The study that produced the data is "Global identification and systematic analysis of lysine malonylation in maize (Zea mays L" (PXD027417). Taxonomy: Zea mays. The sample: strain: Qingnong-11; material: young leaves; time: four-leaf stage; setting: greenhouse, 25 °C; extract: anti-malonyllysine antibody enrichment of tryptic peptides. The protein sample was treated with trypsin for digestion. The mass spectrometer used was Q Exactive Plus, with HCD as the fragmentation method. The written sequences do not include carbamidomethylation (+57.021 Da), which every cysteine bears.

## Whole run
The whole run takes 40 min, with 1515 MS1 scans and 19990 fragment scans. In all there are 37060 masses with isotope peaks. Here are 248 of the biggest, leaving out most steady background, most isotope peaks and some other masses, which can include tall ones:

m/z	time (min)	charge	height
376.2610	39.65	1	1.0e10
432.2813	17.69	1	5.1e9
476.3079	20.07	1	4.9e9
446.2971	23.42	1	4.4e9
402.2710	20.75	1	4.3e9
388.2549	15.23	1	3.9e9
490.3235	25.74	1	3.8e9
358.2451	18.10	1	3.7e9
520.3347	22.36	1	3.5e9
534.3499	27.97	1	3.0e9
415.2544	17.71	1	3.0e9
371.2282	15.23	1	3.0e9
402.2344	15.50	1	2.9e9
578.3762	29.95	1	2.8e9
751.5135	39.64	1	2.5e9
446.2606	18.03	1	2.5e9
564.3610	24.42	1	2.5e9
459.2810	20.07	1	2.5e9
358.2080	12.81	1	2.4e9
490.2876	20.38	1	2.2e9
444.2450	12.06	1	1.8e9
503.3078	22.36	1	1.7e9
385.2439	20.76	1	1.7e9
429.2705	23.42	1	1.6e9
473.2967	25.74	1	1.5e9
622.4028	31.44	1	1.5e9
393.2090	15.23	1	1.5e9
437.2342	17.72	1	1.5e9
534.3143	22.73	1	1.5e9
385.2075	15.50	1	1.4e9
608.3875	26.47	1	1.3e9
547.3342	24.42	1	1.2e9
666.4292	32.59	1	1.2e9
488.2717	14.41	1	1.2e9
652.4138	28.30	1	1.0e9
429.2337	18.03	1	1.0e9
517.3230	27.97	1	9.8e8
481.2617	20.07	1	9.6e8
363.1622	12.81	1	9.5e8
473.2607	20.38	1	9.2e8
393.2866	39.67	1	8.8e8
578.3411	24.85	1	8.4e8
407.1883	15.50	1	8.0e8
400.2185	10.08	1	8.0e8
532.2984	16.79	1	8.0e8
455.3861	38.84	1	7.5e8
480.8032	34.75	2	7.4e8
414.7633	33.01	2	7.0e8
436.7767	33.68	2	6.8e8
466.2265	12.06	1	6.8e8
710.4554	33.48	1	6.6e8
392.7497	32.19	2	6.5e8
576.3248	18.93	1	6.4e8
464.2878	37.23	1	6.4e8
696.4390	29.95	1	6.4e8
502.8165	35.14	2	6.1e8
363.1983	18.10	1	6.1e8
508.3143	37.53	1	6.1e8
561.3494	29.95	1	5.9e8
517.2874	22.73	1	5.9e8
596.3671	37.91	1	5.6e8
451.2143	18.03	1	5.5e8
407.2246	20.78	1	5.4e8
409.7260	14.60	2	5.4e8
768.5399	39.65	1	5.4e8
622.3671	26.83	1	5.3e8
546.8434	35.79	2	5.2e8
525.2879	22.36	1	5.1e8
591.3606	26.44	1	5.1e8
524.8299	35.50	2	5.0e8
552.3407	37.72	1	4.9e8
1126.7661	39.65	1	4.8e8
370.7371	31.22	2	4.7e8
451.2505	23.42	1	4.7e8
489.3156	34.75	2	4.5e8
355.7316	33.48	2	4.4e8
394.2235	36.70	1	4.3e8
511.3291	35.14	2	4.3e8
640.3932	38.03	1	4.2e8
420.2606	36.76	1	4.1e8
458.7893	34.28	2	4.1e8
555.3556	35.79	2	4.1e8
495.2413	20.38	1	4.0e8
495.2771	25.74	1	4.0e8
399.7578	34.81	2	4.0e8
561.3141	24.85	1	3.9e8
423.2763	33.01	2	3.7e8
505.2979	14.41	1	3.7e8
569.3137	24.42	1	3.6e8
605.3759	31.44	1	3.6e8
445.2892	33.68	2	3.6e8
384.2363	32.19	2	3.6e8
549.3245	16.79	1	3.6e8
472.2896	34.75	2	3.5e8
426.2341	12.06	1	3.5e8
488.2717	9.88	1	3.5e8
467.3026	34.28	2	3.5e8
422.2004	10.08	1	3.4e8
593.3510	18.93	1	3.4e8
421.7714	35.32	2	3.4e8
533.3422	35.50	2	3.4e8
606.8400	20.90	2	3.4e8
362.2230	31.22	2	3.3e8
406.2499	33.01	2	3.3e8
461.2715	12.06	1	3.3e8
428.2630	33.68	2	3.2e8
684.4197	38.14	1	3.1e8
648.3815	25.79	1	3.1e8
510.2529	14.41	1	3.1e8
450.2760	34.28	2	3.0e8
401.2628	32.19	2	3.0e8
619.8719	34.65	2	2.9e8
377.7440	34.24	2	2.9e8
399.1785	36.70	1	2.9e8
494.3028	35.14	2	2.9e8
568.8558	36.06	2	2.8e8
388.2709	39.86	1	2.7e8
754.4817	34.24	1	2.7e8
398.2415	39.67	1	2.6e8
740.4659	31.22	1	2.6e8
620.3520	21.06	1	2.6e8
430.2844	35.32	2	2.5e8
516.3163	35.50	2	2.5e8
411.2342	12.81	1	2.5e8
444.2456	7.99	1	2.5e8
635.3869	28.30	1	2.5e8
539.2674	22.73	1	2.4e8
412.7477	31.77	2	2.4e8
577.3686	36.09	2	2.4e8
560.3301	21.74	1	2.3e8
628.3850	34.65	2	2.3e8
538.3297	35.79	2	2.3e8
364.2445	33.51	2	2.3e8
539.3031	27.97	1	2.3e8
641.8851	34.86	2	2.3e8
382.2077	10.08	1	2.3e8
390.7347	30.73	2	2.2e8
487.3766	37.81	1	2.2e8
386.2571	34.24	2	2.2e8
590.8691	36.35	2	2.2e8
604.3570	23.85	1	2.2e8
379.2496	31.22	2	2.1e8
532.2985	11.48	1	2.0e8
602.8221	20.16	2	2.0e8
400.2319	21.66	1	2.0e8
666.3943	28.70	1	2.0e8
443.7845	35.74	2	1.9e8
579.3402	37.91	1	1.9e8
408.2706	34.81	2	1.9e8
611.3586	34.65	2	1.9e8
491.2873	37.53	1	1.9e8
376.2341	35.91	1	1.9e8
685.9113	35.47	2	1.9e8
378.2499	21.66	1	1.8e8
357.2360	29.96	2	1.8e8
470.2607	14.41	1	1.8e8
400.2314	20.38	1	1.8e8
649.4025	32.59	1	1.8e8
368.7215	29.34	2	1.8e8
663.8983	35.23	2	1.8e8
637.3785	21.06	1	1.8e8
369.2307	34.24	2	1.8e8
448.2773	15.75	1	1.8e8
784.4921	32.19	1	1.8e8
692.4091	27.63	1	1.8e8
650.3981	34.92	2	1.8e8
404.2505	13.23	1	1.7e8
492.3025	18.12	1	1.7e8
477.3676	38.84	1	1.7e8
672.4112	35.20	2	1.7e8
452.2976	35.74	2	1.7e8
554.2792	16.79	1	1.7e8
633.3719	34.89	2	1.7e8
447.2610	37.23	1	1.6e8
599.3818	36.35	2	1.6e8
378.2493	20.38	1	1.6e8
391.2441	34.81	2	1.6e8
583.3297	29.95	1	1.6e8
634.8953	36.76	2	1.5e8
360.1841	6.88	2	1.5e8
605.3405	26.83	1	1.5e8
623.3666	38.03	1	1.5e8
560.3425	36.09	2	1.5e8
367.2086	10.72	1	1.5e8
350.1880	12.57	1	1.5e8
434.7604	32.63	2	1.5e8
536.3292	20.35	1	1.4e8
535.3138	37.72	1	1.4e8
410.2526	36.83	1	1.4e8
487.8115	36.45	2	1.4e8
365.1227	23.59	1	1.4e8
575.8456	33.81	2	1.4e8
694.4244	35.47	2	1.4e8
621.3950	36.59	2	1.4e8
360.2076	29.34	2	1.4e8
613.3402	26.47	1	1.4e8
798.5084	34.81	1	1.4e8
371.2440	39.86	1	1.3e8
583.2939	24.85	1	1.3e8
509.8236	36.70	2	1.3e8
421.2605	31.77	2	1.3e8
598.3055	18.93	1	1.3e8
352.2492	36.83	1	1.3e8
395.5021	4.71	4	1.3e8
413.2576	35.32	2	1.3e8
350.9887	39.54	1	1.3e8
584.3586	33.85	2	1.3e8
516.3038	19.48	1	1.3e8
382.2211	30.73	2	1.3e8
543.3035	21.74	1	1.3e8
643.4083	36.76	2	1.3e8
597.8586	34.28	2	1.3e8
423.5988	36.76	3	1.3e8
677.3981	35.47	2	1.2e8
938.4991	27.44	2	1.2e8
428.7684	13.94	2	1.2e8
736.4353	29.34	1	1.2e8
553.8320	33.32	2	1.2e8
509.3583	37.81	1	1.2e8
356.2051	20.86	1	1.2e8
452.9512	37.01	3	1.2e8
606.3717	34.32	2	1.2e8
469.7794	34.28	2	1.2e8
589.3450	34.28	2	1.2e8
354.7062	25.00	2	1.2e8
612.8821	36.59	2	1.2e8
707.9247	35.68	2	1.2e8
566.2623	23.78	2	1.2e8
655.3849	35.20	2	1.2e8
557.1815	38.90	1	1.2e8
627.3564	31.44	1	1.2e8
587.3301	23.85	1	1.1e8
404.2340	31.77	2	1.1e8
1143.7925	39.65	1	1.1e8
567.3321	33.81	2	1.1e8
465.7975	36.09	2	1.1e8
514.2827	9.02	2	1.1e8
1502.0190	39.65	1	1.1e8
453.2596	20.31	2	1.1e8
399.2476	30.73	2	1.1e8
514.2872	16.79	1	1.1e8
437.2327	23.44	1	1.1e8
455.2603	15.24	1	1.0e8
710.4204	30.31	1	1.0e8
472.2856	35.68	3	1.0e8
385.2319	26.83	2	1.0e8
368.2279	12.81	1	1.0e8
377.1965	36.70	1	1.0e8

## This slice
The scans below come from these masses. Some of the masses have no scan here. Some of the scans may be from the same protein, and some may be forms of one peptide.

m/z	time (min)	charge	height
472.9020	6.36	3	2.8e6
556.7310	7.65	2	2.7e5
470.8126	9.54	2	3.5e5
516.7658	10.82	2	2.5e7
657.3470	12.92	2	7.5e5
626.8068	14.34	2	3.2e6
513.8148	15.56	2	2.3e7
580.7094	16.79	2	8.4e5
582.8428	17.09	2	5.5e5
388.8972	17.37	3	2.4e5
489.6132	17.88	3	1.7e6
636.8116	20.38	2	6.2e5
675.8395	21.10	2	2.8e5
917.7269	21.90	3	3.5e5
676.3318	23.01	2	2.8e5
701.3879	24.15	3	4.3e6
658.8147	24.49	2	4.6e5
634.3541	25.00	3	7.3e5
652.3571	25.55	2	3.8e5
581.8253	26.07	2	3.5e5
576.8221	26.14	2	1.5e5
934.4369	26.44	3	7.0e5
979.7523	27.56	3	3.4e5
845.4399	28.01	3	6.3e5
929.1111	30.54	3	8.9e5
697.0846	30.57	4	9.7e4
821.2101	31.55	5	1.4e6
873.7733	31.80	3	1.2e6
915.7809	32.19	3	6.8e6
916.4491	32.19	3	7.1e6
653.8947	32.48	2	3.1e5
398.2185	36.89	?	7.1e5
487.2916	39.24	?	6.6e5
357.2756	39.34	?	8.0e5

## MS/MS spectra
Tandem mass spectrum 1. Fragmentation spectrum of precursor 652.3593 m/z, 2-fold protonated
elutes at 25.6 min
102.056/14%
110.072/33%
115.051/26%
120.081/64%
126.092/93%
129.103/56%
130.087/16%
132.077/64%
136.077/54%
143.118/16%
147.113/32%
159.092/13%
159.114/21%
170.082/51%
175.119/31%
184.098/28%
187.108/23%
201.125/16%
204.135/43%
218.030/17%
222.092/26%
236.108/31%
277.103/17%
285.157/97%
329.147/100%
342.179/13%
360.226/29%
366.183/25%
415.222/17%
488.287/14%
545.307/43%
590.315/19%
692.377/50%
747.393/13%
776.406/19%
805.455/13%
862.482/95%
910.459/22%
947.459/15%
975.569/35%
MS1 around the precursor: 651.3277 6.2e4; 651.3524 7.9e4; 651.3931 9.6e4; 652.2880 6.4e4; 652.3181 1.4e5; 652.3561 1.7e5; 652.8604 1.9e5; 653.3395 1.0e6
Plausible peptides:
#1 GGK(mal)IGLFGGAGVGK [firm]
Annotated peaks:
b3: 329.15
int. GAGV: 285.16
y10: 862.48
immonium F: 120.08
y1-H2O: 129.10
y8: 692.38
y7: 545.31
y2: 204.14
y11: 975.57
y1: 147.11
y4: 360.23
b2: 115.05
y2-NH3: 187.11
y1-NH3: 130.09
y6: 488.29
y9: 805.46

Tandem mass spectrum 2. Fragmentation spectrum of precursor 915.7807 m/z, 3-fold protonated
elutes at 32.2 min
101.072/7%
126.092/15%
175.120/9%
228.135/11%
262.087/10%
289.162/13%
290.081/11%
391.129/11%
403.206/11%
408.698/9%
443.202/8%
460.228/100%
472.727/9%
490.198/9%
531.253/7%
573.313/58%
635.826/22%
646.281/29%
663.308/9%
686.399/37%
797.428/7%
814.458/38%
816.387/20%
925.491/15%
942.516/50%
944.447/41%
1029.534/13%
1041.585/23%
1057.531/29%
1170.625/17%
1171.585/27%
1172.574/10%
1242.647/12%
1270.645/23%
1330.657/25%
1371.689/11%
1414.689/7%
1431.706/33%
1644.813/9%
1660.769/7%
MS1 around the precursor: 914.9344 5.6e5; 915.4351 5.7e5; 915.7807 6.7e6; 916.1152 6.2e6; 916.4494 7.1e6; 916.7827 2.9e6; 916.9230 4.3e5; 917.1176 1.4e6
Plausible peptides:
#1 SRDTADK(mal)QINVTCEVQQLLGNNR [firm]
Annotated peaks:
y5: 573.31
y8: 942.52
y7: 814.46
y6: 686.40
y12: 1431.71
b6: 646.28
y11: 1330.66
y9: 1041.59
y10: 1170.63
y8-NH3: 925.49
y2: 289.16
int. CE: 290.08
int. TCE: 391.13
y3: 403.21
int. IN: 228.14
int. TC: 262.09
int. VTCE: 490.20
y14: 1644.81
y1: 175.12
y7-NH3: 797.43
b5: 531.25
y12-NH3: 1414.69
immonium Q: 101.07

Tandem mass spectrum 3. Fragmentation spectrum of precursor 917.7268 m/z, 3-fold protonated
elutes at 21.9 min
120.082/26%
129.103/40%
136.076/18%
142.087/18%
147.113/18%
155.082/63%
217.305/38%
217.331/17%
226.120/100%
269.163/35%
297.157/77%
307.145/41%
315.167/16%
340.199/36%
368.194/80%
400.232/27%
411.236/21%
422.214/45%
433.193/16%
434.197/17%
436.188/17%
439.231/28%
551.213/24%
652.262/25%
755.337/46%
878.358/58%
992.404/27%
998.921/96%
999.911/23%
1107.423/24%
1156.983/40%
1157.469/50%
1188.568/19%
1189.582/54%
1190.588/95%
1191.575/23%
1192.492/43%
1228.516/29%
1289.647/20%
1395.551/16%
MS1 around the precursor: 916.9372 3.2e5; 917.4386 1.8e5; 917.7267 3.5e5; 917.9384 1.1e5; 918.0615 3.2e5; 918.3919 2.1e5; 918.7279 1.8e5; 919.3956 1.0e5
Plausible peptides:
#1 PGAAAAGSGDPLEDFCKDNPETDECK [firm]
Annotated peaks:
b3: 226.12
y16(2+): 998.92
b5: 368.19
b4: 297.16
b2: 155.08
y7: 878.36
y20(2+) 13C: 1157.47
b10: 755.34
y21(2+): 1192.49
y2: 307.15
y20(2+): 1156.98
y1-H2O: 129.10
a5: 340.20
a4: 269.16
b6: 439.23
y8: 992.40
immonium F: 120.08
y5: 652.26
y9: 1107.42
y4: 551.21
a6: 411.24
y1: 147.11
y3: 436.19
y11: 1395.55

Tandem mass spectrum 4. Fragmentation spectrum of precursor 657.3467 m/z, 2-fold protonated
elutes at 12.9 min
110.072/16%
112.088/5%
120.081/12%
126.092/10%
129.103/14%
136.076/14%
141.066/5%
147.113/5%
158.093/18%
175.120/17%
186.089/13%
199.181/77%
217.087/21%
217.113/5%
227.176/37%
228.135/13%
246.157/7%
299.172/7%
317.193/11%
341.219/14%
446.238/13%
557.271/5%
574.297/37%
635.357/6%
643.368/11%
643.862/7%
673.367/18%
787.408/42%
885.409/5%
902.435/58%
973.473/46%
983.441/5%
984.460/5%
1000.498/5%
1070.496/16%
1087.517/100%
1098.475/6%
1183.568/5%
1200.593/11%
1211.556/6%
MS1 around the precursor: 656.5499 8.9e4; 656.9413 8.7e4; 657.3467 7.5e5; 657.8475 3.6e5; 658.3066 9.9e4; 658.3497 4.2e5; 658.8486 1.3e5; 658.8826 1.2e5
Plausible peptides:
#1 ILNADNVQEAAR [firm]
Annotated peaks:
y10: 1087.52
a2: 199.18
y8: 902.44
y9: 973.47
y7: 787.41
y5: 574.30
b2: 227.18
y1-NH3: 158.09
y6: 673.37
y1: 175.12
y10-NH3: 1070.50
b3: 341.22
int. LN: 228.14
y4: 446.24
int. NA: 186.09
y11: 1200.59
y3: 317.19
y2: 246.16
int. LNA: 299.17
y8-NH3: 885.41
y11-NH3: 1183.57
y5-NH3: 557.27
immonium R-NH3: 112.09

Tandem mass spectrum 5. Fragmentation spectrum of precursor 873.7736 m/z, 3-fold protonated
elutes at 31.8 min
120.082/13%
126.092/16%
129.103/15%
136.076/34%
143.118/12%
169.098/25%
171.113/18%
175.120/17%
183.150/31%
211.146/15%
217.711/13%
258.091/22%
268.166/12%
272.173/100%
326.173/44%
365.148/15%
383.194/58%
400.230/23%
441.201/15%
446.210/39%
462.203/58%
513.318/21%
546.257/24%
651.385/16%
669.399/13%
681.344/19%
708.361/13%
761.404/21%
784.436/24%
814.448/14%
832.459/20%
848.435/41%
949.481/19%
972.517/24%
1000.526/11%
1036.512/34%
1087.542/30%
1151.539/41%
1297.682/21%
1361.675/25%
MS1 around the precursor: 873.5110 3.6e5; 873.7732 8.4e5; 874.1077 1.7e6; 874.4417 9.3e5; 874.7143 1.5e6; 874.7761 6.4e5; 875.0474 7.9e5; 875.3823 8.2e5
Plausible peptides:
#1 GLASK(mal)GIYPAVDPLDSTSTM(ox)LQPR [good]
Annotated peaks:
y2: 272.17
int. PAVD: 383.19
int. DPL: 326.17
y7: 848.44
y10: 1151.54
y9: 1036.51
immonium Y: 136.08
int. PL-CO: 183.15
y10-CH4SO: 1087.54
int. PA: 169.10
y12: 1361.68
y7-CH4SO: 784.44
y9-CH4SO: 972.52
y3: 400.23
y4: 513.32
y12-CH4SO: 1297.68
y6: 761.40
y12(2+): 681.34
y8: 949.48
b2: 171.11
y1: 175.12
int. PL: 211.15
int. DPLD: 441.20
int. PAV: 268.17
a2: 143.12

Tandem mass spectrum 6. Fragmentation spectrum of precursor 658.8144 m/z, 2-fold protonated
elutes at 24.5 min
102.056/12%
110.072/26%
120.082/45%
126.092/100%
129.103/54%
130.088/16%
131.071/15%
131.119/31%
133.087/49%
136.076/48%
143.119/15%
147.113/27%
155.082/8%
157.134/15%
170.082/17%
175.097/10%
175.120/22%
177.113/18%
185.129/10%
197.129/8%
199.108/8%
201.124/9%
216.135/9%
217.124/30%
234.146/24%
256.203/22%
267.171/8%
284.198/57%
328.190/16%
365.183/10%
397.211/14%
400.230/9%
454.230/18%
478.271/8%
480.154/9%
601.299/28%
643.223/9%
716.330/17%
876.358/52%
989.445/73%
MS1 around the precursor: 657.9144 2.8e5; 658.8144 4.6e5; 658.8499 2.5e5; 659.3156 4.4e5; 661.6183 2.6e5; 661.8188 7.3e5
Plausible peptides:
#1 LK(mal)ICDFGYSK [firm]
Annotated peaks:
y8: 989.45
y1-H2O: 129.10
y7: 876.36
immonium Y: 136.08
immonium F: 120.08
b4: 601.30
y1: 147.11
y2: 234.15
y4: 454.23
b5: 716.33
b2: 328.19
y1-NH3: 130.09
y3: 397.21
int. CDFG: 480.15
y2-H2O: 216.14

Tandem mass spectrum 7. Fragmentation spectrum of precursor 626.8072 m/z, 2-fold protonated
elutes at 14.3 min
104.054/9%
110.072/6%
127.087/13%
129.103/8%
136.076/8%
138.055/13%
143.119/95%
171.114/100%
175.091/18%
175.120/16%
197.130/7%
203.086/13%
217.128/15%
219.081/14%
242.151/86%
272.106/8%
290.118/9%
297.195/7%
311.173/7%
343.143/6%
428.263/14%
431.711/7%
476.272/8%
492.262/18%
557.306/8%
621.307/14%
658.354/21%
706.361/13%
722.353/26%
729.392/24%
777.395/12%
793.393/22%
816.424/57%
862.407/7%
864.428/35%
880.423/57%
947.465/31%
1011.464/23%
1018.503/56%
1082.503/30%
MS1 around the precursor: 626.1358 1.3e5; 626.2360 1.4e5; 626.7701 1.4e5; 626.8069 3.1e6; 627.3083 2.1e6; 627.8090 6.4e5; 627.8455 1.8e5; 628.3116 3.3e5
Plausible peptides:
#1 AVAMSATEGLM(ox)R [firm]
Annotated peaks:
b2: 171.11
a2: 143.12
b3: 242.15
y8: 880.42
y8-CH4SO: 816.42
y10-CH4SO: 1018.50
y9-CH4SO: 947.47
y10: 1082.50
y6: 722.35
y7-CH4SO: 729.39
y9: 1011.46
y7: 793.39
y6-CH4SO: 658.35
int. AM-CO: 175.09
y4: 492.26
y1: 175.12
int. MS: 219.08
y5: 621.31
y4-CH4SO: 428.26
int. AM: 203.09
int. AMS: 290.12
immonium M: 104.05
y5-CH4SO: 557.31
int. AMS-H2O: 272.11
y8-H2O: 862.41
y8-H2O(2+): 431.71

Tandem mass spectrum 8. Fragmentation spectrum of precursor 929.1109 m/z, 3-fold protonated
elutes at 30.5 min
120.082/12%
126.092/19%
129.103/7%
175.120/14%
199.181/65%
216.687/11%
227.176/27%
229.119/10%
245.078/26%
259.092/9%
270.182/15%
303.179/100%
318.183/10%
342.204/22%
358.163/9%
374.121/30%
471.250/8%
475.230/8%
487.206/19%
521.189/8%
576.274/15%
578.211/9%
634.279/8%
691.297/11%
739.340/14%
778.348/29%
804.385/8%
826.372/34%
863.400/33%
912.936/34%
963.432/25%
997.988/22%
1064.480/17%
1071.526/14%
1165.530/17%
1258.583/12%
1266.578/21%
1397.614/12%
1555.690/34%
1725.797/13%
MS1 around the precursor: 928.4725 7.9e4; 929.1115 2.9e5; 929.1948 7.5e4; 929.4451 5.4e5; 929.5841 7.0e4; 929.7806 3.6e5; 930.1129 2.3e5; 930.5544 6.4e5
Plausible peptides:
#1 ILDEEFGIVK(mal)GTMTTTHSYTGDQR [firm]
Annotated peaks:
y2: 303.18
a2: 199.18
y7: 826.37
y14: 1555.69
int. DEE: 374.12
y14(2+): 778.35
b2: 227.18
int. DE: 245.08
y8: 963.43
b3: 342.20
y11: 1266.58
int. LDEE: 487.21
y10: 1165.53
y9: 1064.48
y5: 576.27
int. GIV: 270.18
y6: 739.34
y1: 175.12
immonium F: 120.08
y12: 1397.61
int. LD: 229.12
int. FGI: 318.18
int. EE: 259.09
int. LDE: 358.16
y4: 475.23
b4: 471.25
int. DEEF: 521.19
b7: 804.39

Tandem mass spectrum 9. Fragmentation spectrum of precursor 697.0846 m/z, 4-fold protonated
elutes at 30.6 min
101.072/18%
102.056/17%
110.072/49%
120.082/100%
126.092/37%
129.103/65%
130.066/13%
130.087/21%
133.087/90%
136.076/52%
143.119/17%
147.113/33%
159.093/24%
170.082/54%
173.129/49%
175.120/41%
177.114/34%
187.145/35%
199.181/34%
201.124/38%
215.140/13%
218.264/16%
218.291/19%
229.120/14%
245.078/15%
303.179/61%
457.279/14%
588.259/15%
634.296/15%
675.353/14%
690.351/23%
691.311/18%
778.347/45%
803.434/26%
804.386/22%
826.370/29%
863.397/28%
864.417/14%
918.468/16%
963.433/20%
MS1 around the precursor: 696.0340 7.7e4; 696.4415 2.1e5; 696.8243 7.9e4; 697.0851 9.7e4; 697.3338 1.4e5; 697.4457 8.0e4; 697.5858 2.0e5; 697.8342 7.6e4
The same neutral mass as scan 8, at another charge and at about the same time. Recurring here: scan 8's b7, y1, y2, y7, y8 and y14(2+).
Plausible peptides:
#1 ILDEEFGIVK(mal)GTMTTTHSYTGDQR [good]
Annotated peaks:
immonium F: 120.08
y2: 303.18
immonium Y: 136.08
immonium H: 110.07
y14(2+): 778.35
y1: 175.12
a2: 199.18
y7: 826.37
b7: 804.39
y8: 963.43
immonium Q: 101.07
immonium E: 102.06

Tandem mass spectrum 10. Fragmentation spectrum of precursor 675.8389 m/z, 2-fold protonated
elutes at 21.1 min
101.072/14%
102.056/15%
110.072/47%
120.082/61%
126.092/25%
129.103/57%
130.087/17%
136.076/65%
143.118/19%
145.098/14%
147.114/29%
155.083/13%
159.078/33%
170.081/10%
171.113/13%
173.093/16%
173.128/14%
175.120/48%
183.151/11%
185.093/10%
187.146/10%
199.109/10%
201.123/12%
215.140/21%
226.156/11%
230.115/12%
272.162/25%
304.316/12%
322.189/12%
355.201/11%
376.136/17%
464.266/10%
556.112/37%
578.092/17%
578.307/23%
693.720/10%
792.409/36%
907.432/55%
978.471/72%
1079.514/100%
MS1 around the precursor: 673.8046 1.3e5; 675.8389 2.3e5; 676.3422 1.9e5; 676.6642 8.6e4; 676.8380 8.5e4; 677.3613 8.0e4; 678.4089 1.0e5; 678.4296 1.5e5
Plausible peptides:
#1 TGITADDVNAAFR [firm]
Annotated peaks:
y10: 1079.51
y9: 978.47
immonium F: 120.08
y8: 907.43
y1: 175.12
y7: 792.41
b2: 159.08
b3: 272.16
y5: 578.31
int. IT: 215.14
int. GI-CO: 143.12
int. TA: 173.09
int. TA-CO: 145.10
int. TA-H2O: 155.08
int. GI: 171.11
y2: 322.19
b4-H2O: 355.20
y4: 464.27
int. IT-CO: 187.15

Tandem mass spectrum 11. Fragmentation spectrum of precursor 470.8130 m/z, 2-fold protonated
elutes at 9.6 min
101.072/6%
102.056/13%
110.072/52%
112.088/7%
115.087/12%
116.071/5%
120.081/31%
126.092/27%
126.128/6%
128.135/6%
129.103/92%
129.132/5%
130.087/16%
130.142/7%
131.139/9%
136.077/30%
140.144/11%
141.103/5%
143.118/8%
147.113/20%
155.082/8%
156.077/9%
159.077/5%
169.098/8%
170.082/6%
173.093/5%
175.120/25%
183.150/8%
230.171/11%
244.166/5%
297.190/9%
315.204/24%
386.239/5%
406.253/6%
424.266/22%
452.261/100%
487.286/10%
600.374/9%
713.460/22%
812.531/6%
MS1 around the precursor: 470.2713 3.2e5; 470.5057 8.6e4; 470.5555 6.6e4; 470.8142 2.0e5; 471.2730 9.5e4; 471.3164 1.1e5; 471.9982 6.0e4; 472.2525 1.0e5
Plausible peptides:
#1 KVIITAPAK [firm]
Annotated peaks:
y1-H2O: 129.10
y3: 315.20
y7: 713.46
y1: 147.11
y1-NH3: 130.09
y5: 487.29
y6: 600.37
y3-H2O: 297.19
y8: 812.53
y4: 386.24

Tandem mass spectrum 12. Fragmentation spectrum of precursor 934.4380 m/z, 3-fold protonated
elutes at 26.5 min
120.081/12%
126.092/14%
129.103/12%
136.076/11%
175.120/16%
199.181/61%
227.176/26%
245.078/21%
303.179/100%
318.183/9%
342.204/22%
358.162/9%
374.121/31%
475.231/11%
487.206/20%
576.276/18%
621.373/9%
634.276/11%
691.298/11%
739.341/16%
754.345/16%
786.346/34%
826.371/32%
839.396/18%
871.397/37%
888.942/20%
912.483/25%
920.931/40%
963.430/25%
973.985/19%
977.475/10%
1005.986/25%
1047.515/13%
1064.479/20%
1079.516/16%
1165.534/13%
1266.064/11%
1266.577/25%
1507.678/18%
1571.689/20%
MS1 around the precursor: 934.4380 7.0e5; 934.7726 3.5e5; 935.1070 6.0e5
Against scan 8, this peptide measures about 15.98 Da heavier. Shared peaks include scan 8's y4, y5, y6, y7, y8, y9, y10 and y11. Moved by the same mass, divided by the ion's charge: scan 8's y14 to 1571.69, y14(2+) to 786.35.
Plausible peptides:
#1 ILDEEFGIVK(mal)GTM(ox)TTTHSYTGDQR [firm]
Annotated peaks:
y2: 303.18
a2: 199.18
y14(2+): 786.35
y7: 826.37
int. DEE: 374.12
b2: 227.18
y11: 1266.58
y8: 963.43
b3: 342.20
int. DE: 245.08
y9: 1064.48
int. LDEE: 487.21
y14: 1571.69
y14-CH4SO: 1507.68
y5: 576.28
y1: 175.12
y6: 739.34
y14-CH4SO(2+): 754.35
y10: 1165.53
immonium F: 120.08
y4: 475.23
immonium Y: 136.08
int. FGI: 318.18
int. LDE: 358.16

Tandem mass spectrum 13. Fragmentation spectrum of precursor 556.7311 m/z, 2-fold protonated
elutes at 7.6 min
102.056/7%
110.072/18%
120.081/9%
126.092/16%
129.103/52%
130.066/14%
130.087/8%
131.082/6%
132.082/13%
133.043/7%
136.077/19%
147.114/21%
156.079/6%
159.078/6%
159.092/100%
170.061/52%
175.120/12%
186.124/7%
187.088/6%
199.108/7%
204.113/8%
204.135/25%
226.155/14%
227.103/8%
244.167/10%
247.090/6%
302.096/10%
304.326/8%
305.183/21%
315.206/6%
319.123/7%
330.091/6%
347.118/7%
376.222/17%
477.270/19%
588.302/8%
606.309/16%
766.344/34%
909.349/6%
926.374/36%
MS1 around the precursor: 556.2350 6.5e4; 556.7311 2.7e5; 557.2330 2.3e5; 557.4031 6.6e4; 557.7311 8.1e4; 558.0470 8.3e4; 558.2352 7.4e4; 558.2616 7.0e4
Plausible peptides:
#1 WCCETATGK [firm]
Annotated peaks:
immonium W: 159.09
y1-H2O: 129.10
y8: 926.37
y7: 766.34
y2: 204.14
y3: 305.18
y1: 147.11
y5: 477.27
y4: 376.22
y6: 606.31
y6-H2O: 588.30
y1-NH3: 130.09
immonium E: 102.06
b2: 347.12
immonium C(cam): 133.04
y2-H2O: 186.12
a2: 319.12
int. TG: 159.08
int. TG-CO: 131.08

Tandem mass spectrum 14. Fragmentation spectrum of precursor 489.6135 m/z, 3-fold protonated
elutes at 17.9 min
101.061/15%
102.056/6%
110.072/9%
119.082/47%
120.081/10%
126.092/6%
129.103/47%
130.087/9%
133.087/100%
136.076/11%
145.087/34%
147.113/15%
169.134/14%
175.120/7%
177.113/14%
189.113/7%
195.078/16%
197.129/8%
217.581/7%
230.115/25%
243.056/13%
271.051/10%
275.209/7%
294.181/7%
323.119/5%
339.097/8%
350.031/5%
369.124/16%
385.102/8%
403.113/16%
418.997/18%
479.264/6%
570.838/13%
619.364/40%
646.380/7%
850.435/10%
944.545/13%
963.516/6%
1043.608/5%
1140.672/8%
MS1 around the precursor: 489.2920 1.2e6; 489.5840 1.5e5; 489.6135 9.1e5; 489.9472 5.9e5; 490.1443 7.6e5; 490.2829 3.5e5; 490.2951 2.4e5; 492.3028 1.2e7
Plausible peptides:
#1 TQPPVANLEELKK [firm]
Annotated peaks:
y1-H2O: 129.10
y11(2+): 619.36
b2: 230.12
y1: 147.11
y10(2+): 570.84
y8: 944.55
y1-NH3: 130.09
y10: 1140.67
y2: 275.21
y5: 646.38
int. PPV: 294.18
immonium E: 102.06
int. PPVAN: 479.26
y9: 1043.61

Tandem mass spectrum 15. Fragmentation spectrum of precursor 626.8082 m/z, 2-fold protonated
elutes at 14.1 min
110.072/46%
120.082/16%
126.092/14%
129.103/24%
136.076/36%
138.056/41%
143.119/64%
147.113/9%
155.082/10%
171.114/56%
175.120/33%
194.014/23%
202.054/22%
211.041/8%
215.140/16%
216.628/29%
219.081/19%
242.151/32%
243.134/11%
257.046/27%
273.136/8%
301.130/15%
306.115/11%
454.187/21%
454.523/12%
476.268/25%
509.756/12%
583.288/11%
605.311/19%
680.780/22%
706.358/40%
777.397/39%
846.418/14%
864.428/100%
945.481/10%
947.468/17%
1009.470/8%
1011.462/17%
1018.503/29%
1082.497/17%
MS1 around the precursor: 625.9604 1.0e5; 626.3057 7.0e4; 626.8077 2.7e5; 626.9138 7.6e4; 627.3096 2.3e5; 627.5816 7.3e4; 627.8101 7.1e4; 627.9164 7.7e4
The same precursor as scan 7 and at about the same time. A modification may sit on another residue here, which would move the fragments between the two sites. Recurring here: that scan's b2, b3, y1, y9 and y10.
Plausible peptides:
#1 AVAM(ox)SATEGLMR [firm]
Annotated peaks:
y8: 864.43
a2: 143.12
b2: 171.11
y6: 706.36
y7: 777.40
y1: 175.12
b3: 242.15
y10-CH4SO: 1018.50
y4: 476.27
y5: 605.31
int. AM(ox): 219.08
y9-CH4SO: 947.47
y10: 1082.50
y9: 1011.46
y8-H2O: 846.42
int. AM(ox)S: 306.12

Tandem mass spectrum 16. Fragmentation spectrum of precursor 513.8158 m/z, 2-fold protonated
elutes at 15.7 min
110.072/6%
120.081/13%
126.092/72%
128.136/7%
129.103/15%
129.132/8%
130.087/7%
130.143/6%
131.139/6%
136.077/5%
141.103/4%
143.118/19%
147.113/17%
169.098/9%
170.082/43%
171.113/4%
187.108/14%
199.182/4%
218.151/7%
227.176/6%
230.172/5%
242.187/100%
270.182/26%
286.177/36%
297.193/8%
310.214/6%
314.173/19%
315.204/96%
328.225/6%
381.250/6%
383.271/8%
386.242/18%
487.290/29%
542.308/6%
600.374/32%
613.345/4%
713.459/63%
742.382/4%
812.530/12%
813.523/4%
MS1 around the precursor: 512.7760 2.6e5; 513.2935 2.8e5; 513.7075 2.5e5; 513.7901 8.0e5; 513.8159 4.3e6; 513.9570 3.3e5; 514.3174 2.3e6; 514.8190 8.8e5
Compared with scan 11, the neutral mass is about 86.01 Da heavier. Recurring here: that scan's y1, y3, y4, y5, y6, y7 and y8.
Plausible peptides:
#1 K(mal)VIITAPAK [firm]
Annotated peaks:
y3: 315.20
y7: 713.46
a2: 286.18
y6: 600.37
y5: 487.29
b2: 314.17
y4: 386.24
y1: 147.11
y1-H2O: 129.10
a1: 187.11
y8: 812.53
int. AP: 169.10
y3-H2O: 297.19
y1-NH3: 130.09
y2: 218.15
int. IIT: 328.23
int. IIT-H2O: 310.21
int. II: 227.18
int. AP-CO: 141.10
y8 13C: 813.52
int. II-CO: 199.18

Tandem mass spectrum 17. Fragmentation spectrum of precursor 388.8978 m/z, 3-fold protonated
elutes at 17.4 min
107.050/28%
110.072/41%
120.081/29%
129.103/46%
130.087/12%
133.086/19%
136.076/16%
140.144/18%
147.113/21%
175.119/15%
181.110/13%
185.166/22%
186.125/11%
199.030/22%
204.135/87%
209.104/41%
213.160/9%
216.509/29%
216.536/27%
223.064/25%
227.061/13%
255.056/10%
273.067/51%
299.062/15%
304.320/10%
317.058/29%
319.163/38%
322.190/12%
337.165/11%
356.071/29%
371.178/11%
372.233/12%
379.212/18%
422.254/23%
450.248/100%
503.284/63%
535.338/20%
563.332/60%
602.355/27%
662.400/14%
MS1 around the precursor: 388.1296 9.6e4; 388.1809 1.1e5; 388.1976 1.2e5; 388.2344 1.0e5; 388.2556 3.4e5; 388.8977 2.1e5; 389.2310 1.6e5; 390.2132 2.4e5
Plausible peptides:
#1 HALGAIVIAN(deam)GK [firm]
Annotated peaks:
b5: 450.25
y2: 204.14
y5: 503.28
b6: 563.33
y1-H2O: 129.10
immonium H: 110.07
b2: 209.10
y3: 319.16
y6: 602.36
y9(2+): 422.25
int. IV-CO: 185.17
y1: 147.11
a6: 535.34
b4: 379.21
b7: 662.40
a2: 181.11
y1-NH3: 130.09
b3: 322.19
y2-H2O: 186.13
int. IV: 213.16

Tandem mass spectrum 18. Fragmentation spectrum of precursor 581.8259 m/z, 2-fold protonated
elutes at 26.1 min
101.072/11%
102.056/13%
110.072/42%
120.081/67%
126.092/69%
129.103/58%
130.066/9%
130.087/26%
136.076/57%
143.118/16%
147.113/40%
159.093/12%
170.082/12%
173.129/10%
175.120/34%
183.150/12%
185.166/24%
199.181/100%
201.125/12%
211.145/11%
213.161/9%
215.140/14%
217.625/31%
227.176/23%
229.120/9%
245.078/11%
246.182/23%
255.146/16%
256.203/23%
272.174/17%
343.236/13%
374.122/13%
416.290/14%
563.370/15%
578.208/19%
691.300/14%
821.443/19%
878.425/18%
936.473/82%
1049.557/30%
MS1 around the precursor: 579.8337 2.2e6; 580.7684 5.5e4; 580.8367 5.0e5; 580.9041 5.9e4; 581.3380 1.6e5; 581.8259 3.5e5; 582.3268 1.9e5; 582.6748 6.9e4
Plausible peptides:
#1 ILDEEFGIVK [firm]
Annotated peaks:
a2: 199.18
y8: 936.47
immonium F: 120.08
y1-H2O: 129.10
y1: 147.11
y9: 1049.56
y1-NH3: 130.09
int. IV-CO: 185.17
y2: 246.18
b2: 227.18
y7: 821.44
y4: 416.29
immonium E: 102.06
int. DEE: 374.12
int. LD-CO: 201.13
int. DE: 245.08
int. IV: 213.16
int. LD: 229.12

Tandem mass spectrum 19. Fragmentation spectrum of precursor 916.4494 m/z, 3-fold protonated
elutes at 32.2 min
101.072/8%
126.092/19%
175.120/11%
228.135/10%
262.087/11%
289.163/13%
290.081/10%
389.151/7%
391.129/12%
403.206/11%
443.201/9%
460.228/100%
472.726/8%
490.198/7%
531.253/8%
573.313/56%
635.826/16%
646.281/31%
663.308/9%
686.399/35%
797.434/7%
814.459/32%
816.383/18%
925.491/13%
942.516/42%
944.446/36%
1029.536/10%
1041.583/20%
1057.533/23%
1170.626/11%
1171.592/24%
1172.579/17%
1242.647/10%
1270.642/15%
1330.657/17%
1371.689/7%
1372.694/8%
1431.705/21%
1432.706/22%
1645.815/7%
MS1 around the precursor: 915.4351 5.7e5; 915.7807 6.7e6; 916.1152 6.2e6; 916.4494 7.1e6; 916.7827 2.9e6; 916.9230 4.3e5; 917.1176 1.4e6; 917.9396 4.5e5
Plausible peptides:
#1 SRDTADK(mal)QINVTCEVQQLLGNNR selected as M+2 [fair]
#2 SRDTADK(mal)QIN(deam)VTCEVQQLLGNNR selected as M+1 [speculative]
Annotated peaks (top candidate):
y5: 573.31
y8: 942.52
y6: 686.40
y7: 814.46
b6: 646.28
y12 13C: 1432.71
y12: 1431.71
y9: 1041.58
y11: 1330.66
y8-NH3: 925.49
y2: 289.16
int. TCE: 391.13
y10: 1170.63
y3: 403.21
int. TC: 262.09
y1: 175.12
int. CE: 290.08
int. IN: 228.14
immonium Q: 101.07
b5: 531.25
int. VTCE: 490.20
y7-NH3: 797.43
int. CEV: 389.15

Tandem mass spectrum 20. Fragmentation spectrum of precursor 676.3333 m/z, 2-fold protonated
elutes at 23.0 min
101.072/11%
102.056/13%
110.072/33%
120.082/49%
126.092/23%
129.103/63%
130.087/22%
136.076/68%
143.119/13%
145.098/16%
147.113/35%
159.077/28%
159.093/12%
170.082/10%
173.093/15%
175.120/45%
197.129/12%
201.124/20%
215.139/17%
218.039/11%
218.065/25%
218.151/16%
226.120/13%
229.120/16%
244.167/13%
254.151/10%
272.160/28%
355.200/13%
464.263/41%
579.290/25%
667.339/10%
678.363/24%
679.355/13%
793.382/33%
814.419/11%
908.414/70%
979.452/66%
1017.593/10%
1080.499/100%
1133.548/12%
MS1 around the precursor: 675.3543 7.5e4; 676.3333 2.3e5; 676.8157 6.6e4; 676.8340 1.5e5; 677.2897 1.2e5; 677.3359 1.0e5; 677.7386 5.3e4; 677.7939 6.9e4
Against scan 10, this peptide measures about 0.99 Da heavier. Shared peaks include that scan's b2, b3, y1 and y4. Moved by the same mass: scan 10's y5 to 579.29, y7 to 793.38, y8 to 908.41, y9 to 979.45, y10 to 1080.50.
Plausible peptides:
#1 TGITADDVN(deam)AAFR [firm]
Annotated peaks:
y10: 1080.50
y8: 908.41
y9: 979.45
immonium F: 120.08
y1: 175.12
y4: 464.26
y7: 793.38
b3: 272.16
b2: 159.08
y5: 579.29
y6: 678.36
int. IT: 215.14
int. TA-CO: 145.10
int. TA: 173.09
a3: 244.17
b4-H2O: 355.20
y6 13C: 679.36
int. IT-H2O: 197.13
b3-H2O: 254.15

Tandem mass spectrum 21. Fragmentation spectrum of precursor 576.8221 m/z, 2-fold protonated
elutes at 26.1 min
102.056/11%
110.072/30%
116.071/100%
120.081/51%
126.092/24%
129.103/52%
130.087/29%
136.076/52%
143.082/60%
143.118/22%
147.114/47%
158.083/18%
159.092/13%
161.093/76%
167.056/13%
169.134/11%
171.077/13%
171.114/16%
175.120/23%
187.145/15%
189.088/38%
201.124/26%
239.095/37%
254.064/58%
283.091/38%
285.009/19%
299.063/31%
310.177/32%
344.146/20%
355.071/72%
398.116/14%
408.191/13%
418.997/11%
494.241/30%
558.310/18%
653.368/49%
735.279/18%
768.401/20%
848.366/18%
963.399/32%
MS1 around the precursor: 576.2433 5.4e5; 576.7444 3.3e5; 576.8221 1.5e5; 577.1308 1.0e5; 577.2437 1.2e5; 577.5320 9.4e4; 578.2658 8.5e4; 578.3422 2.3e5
Plausible peptides:
#1 LGTIDPYFVK [good]
Annotated peaks:
immonium Y: 136.08
y1-H2O: 129.10
immonium F: 120.08
y5: 653.37
y1: 147.11
y1-NH3: 130.09
a2: 143.12
y6: 768.40
b2: 171.11
int. PYF: 408.19

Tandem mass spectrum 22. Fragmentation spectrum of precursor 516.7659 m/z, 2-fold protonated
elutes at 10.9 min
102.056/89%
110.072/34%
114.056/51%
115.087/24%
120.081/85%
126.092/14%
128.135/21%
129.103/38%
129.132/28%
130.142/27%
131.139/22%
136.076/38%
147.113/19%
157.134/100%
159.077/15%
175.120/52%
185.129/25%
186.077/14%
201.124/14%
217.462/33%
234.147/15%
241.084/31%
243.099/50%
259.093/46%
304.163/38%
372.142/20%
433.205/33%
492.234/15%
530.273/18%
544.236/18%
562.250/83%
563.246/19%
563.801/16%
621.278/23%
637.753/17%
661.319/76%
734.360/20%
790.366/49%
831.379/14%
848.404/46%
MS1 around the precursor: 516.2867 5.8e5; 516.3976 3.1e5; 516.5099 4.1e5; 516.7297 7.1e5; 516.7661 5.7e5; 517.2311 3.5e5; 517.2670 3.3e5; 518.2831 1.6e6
Plausible peptides:
#1 AINLEEESK [firm]
Annotated peaks:
a2: 157.13
immonium E: 102.06
y7: 848.40
y1-H2O: 129.10
b2: 185.13
y5: 621.28
y6: 734.36
y1: 147.11
y4: 492.23
y2: 234.15
y7-NH3: 831.38

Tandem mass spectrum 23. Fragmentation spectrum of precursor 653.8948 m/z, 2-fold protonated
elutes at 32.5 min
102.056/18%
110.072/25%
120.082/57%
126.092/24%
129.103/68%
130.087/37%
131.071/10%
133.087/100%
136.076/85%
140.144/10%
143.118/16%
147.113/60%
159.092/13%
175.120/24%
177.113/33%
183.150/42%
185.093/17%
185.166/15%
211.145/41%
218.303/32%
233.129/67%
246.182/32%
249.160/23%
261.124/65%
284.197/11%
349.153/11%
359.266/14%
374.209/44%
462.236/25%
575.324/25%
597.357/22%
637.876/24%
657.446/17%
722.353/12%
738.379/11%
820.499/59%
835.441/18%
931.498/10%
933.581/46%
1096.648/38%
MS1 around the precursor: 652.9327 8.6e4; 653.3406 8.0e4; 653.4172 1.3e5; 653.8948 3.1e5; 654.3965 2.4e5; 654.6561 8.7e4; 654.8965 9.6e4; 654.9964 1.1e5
Plausible peptides:
#1 LPYIYNALIVK [firm]
Annotated peaks:
immonium Y: 136.08
y1-H2O: 129.10
int. PY-CO: 233.13
int. PY: 261.12
y1: 147.11
y7: 820.50
y8: 933.58
b3: 374.21
a2: 183.15
b2: 211.15
y9: 1096.65
y1-NH3: 130.09
y2: 246.18
int. IYNA: 462.24
y10(2+): 597.36
b7: 835.44
y3: 359.27
int. PYIYNA: 722.35
int. YNA: 349.15
b8-NH3: 931.50

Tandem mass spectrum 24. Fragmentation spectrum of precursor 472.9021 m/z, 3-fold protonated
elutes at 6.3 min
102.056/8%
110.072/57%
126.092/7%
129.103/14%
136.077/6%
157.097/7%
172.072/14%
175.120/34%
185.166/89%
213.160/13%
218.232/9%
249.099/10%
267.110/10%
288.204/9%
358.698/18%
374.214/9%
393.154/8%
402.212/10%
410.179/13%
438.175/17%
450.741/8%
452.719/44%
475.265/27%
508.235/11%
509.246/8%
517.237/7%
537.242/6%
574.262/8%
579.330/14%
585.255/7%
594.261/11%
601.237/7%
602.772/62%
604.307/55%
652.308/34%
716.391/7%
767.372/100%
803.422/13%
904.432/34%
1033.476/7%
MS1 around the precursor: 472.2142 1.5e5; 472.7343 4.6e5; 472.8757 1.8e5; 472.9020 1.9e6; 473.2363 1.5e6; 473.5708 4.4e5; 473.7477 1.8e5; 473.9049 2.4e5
Plausible peptides:
#1 IVGNEHYETAQR [firm]
Annotated peaks:
y6: 767.37
a2: 185.17
y10(2+): 602.77
immonium H: 110.07
y5: 604.31
y7(2+): 452.72
y11(2+): 652.31
y1: 175.12
y7: 904.43
y4: 475.27
int. GNEH: 438.18
int. VG-CO: 129.10
int. GN: 172.07
b2: 213.16
y10-NH3(2+): 594.26
y8-H2O(2+): 508.24
int. EH-H2O: 249.10
int. EH: 267.11
y3: 374.21
immonium E: 102.06
y9(2+): 574.26
y8(2+): 517.24
y8: 1033.48
int. VG: 157.10
immonium Y: 136.08

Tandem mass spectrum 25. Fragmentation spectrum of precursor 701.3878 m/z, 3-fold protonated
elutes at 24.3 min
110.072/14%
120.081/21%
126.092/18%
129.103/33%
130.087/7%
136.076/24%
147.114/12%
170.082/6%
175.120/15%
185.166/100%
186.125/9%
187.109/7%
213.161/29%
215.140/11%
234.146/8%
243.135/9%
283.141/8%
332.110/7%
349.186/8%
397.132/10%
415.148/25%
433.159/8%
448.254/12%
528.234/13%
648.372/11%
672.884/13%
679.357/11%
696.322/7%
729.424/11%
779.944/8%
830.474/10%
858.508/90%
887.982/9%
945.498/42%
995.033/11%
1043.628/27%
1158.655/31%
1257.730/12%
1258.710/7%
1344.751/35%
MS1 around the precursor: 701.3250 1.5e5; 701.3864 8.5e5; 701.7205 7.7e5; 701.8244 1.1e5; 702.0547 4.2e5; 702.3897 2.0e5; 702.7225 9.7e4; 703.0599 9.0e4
Plausible peptides:
#1 IVDDTTISVDGKPITVVSSR [firm]
Annotated peaks:
a2: 185.17
y8: 858.51
y18(2+): 945.50
y13: 1344.75
y11: 1158.66
b2: 213.16
y10: 1043.63
y1: 175.12
y13(2+): 672.88
y4: 448.25
y12: 1257.73
y19(2+): 995.03
y6: 648.37
int. TI: 215.14
y14(2+): 729.42
y16(2+): 830.47
int. GK: 186.13
y17(2+): 887.98
y15(2+): 779.94
int. DDTT: 433.16
y3: 349.19
int. DDT: 332.11
int. SV: 187.11

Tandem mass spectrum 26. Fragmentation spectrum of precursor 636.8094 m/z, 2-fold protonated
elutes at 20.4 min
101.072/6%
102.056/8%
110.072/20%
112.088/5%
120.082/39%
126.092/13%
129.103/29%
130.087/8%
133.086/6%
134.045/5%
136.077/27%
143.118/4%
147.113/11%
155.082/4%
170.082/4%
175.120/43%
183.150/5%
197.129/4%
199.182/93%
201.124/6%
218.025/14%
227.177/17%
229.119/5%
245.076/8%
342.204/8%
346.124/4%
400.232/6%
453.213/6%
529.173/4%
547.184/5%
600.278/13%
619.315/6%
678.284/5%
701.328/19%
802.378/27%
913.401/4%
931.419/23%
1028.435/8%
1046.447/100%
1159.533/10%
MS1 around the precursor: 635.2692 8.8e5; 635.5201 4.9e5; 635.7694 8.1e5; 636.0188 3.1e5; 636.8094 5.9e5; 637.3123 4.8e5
Plausible peptides:
#1 LIDETTFYDR [firm]
Annotated peaks:
y8: 1046.45
a2: 199.18
y1: 175.12
immonium F: 120.08
y6: 802.38
immonium Y: 136.08
y7: 931.42
y5: 701.33
b2: 227.18
y4: 600.28
y9: 1159.53
int. DE: 245.08
immonium E: 102.06
b3: 342.20
y8-H2O: 1028.44
y3: 453.21
int. ID-CO: 201.12
int. ID: 229.12
immonium R-NH3: 112.09
int. DET: 346.12
y7-H2O: 913.40

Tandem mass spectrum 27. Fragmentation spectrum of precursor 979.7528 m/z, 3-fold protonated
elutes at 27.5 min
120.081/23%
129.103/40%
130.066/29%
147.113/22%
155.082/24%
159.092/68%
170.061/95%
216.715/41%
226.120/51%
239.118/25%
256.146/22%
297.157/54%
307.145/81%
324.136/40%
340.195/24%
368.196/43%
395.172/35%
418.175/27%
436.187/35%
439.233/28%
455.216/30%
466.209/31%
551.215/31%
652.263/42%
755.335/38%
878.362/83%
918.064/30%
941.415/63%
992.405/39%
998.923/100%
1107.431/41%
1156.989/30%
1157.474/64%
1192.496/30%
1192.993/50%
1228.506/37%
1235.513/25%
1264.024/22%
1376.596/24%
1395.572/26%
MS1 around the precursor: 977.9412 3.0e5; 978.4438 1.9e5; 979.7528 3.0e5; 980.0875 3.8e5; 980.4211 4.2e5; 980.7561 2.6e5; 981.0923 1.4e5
Relative to scan 3, this peptide measures about 186.08 Da heavier. Shared peaks include that scan's y3, y4, y5, y7, y8, y9, y16(2+) and y21(2+). Moved by the same mass: scan 3's b10 to 941.42 (b11 here).
Plausible peptides:
#1 WPGAAAAGSGDPLEDFCKDNPETDECK [firm]
Annotated peaks:
y16(2+): 998.92
y7: 878.36
y2: 307.15
immonium W: 159.09
b11: 941.42
int. PGAA: 297.16
int. PGA: 226.12
y21(2+) 13C: 1192.99
int. PGAAA: 368.20
y5: 652.26
y9: 1107.43
y1-H2O: 129.10
y8: 992.41
y3: 436.19
y4: 551.22
int. DPLE: 455.22
y21(2+): 1192.50
int. PGAAAA: 439.23
y3-H2O: 418.18
y10: 1235.51
int. PG: 155.08
immonium F: 120.08
a2: 256.15
y1: 147.11

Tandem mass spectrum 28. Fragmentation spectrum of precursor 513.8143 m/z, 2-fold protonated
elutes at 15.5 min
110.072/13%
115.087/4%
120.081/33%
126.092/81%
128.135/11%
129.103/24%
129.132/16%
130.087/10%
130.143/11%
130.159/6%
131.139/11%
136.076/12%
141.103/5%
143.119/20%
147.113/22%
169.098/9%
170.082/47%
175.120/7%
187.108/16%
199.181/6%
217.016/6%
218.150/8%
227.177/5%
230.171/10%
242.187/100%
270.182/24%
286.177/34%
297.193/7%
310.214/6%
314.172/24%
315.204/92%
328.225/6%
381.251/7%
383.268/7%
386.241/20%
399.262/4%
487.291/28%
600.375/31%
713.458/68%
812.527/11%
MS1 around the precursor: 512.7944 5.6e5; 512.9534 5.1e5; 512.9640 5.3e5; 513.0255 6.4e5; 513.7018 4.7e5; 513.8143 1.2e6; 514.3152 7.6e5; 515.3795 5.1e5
The same precursor as scan 16 and at about the same time. Recurring here: scan 16's y1, y2, y3, y4, y5, y6, y7 and y8.
Plausible peptides:
#1 K(mal)VIITAPAK [firm]
Annotated peaks:
y3: 315.20
y7: 713.46
a2: 286.18
y6: 600.38
y5: 487.29
b2: 314.17
y1-H2O: 129.10
y1: 147.11
y4: 386.24
a1: 187.11
y8: 812.53
y1-NH3: 130.09
int. AP: 169.10
y2: 218.15
y3-H2O: 297.19
int. IIT-H2O: 310.21
int. IIT: 328.23
int. II-CO: 199.18
int. AP-CO: 141.10
int. II: 227.18
a3: 399.26

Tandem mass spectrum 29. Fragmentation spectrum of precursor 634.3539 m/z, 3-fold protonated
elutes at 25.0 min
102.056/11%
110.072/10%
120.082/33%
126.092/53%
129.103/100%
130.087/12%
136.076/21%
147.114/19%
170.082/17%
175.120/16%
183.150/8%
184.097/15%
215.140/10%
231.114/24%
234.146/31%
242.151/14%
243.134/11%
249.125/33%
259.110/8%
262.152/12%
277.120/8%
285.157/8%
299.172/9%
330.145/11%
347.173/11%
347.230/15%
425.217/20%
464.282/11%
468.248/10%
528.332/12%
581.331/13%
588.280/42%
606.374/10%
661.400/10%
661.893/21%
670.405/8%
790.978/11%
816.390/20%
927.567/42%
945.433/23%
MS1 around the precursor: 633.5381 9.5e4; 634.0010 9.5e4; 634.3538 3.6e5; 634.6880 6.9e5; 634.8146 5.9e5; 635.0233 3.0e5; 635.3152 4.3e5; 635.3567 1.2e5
Plausible peptides:
#1 EFAK(mal)QGVKPGELAIISK [firm]
Annotated peaks:
y1-H2O: 129.10
immonium F: 120.08
a2: 249.13
y2: 234.15
y13-NH3(2+): 661.89
y1: 147.11
y3: 347.23
int. PGELAI: 581.33
y10(2+): 528.33
y1-NH3: 130.09
a1: 102.06
y9(2+): 464.28
b3-H2O: 330.15
y13-H2O(2+): 661.40
int. PGELA: 468.25
y12(2+): 606.37
y13(2+): 670.41
int. QGV: 285.16
b2-H2O: 259.11
b2: 277.12

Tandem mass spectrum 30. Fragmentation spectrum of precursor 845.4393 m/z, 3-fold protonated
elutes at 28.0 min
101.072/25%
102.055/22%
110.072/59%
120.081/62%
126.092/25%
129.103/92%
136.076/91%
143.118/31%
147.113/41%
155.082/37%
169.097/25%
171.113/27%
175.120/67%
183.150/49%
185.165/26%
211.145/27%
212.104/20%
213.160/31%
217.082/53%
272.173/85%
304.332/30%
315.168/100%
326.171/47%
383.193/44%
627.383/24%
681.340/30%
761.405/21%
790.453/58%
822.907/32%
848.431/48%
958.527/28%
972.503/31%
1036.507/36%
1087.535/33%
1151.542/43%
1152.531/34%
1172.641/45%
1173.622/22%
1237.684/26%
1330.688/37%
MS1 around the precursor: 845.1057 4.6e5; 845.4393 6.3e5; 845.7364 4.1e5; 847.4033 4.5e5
Plausible peptides:
#1 GLASKGIYPAVDPLDSTSTM(ox)LQPR selected as M+1 [good]
Annotated peaks:
immonium Y: 136.08
y2: 272.17
y1: 175.12
b8: 790.45
int. PL-CO: 183.15
y7: 848.43
int. DPL: 326.17
b12: 1172.64
int. PAVD: 383.19
y10: 1151.54
y9: 1036.51
y10 13C: 1152.53
y10-CH4SO: 1087.54
a2: 143.12
y9-CH4SO: 972.50
y12(2+): 681.34
b10: 958.53
b2: 171.11
int. PL: 211.15
int. PA: 169.10
immonium Q: 101.07
b7: 627.38
y6: 761.41

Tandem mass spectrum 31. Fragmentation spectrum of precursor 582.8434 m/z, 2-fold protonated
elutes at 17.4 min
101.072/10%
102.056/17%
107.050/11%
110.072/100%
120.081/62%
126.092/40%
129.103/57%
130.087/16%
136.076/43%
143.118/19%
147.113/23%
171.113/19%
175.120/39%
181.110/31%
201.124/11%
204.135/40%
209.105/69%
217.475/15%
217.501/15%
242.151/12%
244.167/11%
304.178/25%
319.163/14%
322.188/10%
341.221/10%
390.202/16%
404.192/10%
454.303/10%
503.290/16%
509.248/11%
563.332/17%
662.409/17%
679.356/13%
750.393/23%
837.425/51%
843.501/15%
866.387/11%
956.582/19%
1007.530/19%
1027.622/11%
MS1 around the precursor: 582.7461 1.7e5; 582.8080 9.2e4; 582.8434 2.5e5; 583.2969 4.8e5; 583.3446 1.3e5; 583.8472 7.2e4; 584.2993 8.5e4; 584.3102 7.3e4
Same neutral mass as scan 17, at another charge and at about the same time. The peaks in common include that scan's b2, b3, b6, b7, y1, y2, y3 and y5.
Plausible peptides:
#1 HALGAIVIAN(deam)GK [firm]
Annotated peaks:
immonium H: 110.07
b2: 209.11
y1-H2O: 129.10
y2: 204.14
a2: 181.11
b3-H2O: 304.18
y1: 147.11
int. LG: 171.11
int. LG-CO: 143.12
y10: 956.58
b7: 662.41
b6: 563.33
y4: 390.20
y1-NH3: 130.09
y5: 503.29
y9: 843.50
y3: 319.16
int. ALG: 242.15
y11: 1027.62
b3: 322.19
int. GAIV: 341.22

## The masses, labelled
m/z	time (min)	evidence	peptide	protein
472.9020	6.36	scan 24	IVGNEHYETAQR	atpB
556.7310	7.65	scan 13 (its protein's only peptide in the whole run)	WCCETATGK	Uncharacterized protein (A0A1D6QLG2) (rests on one peptide)
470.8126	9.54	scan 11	KVIITAPAK	GAPB
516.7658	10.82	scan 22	AINLEEESK	atpB
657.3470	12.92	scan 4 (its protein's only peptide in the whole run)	ILNADNVQEAAR	GLG1 (rests on one peptide)
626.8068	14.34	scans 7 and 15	AVAM(ox)SATEGLMR	atpB
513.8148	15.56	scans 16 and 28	K(mal)VIITAPAK	GAPB
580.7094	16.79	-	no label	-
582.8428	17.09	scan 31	HALGAIVIAN(deam)GK	Chloroplast oxygen-evolving complex/thylakoid lumenal 25.6kDa protein (B6ST36)
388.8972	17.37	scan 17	HALGAIVIAN(deam)GK	Chloroplast oxygen-evolving complex/thylakoid lumenal 25.6kDa protein (B6ST36)
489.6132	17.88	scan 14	TQPPVANLEELKK	monodehydroascorbate reductase (NADH) (A0A3L6G1K4)
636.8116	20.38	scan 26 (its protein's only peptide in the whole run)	LIDETTFYDR	INVF (rests on one peptide)
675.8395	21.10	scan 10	TGITADDVNAAFR	GAPB
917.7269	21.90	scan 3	PGAAAAGSGDPLEDFCKDNPETDECK	GAPB
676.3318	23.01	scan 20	TGITADDVN(deam)AAFR	GAPB
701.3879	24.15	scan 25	IVDDTTISVDGKPITVVSSR	GAPB
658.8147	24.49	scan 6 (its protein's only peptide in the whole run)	LK(mal)ICDFGYSK	non-specific serine/threonine protein kinase (A0A3L6FDP4) (rests on one peptide)
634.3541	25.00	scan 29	EFAK(mal)QGVKPGELAIISK	monodehydroascorbate reductase (NADH) (A0A3L6G1K4)
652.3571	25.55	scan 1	GGK(mal)IGLFGGAGVGK	atpB
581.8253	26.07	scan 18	ILDEEFGIVK	GAPB
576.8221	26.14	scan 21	LGTIDPYFVK	UPTG
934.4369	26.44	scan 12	ILDEEFGIVK(mal)GTM(ox)TTTHSYTGDQR	GAPB
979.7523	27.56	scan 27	WPGAAAAGSGDPLEDFCKDNPETDECK	GAPB
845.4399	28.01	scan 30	GLASKGIYPAVDPLDSTSTM(ox)LQPR selected as M+1	atpB
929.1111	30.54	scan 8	ILDEEFGIVK(mal)GTMTTTHSYTGDQR	GAPB
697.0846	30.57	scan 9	ILDEEFGIVK(mal)GTMTTTHSYTGDQR	GAPB
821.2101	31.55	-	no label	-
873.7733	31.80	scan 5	GLASK(mal)GIYPAVDPLDSTSTM(ox)LQPR	atpB
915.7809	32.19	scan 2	SRDTADK(mal)QINVTCEVQQLLGNNR	atpB
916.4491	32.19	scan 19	SRDTADK(mal)QINVTCEVQQLLGNNR selected as M+2 (uncertain)	atpB
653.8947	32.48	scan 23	LPYIYNALIVK	atpB
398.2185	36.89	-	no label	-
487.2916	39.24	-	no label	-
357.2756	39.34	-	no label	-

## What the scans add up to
- Scans 1, 2, 5, 7, 15, 19, 22, 23, 24 and 30: 7 peptides of ATP synthase subunit beta, chloroplastic (atpB, P00827). These scans cover residues 40-73, 76-87, 165-178, 355-390 and 487-495 of its 498 residues.
- Scans 3, 8, 9, 10, 11, 12, 16, 18, 20, 25, 27 and 28: 7 peptides of Glyceraldehyde-3-phosphate dehydrogenase (GAPB, A0A8J8Y5K4). These scans cover residues 142-161, 199-207, 247-270, 335-347 and 419-445 of its 449 residues.
- Scans 14 and 29: 2 peptides of monodehydroascorbate reductase (NADH) (AFRR_1, A0A3L6G1K4). These scans cover residues 24-40 and 414-426 of its 435 residues.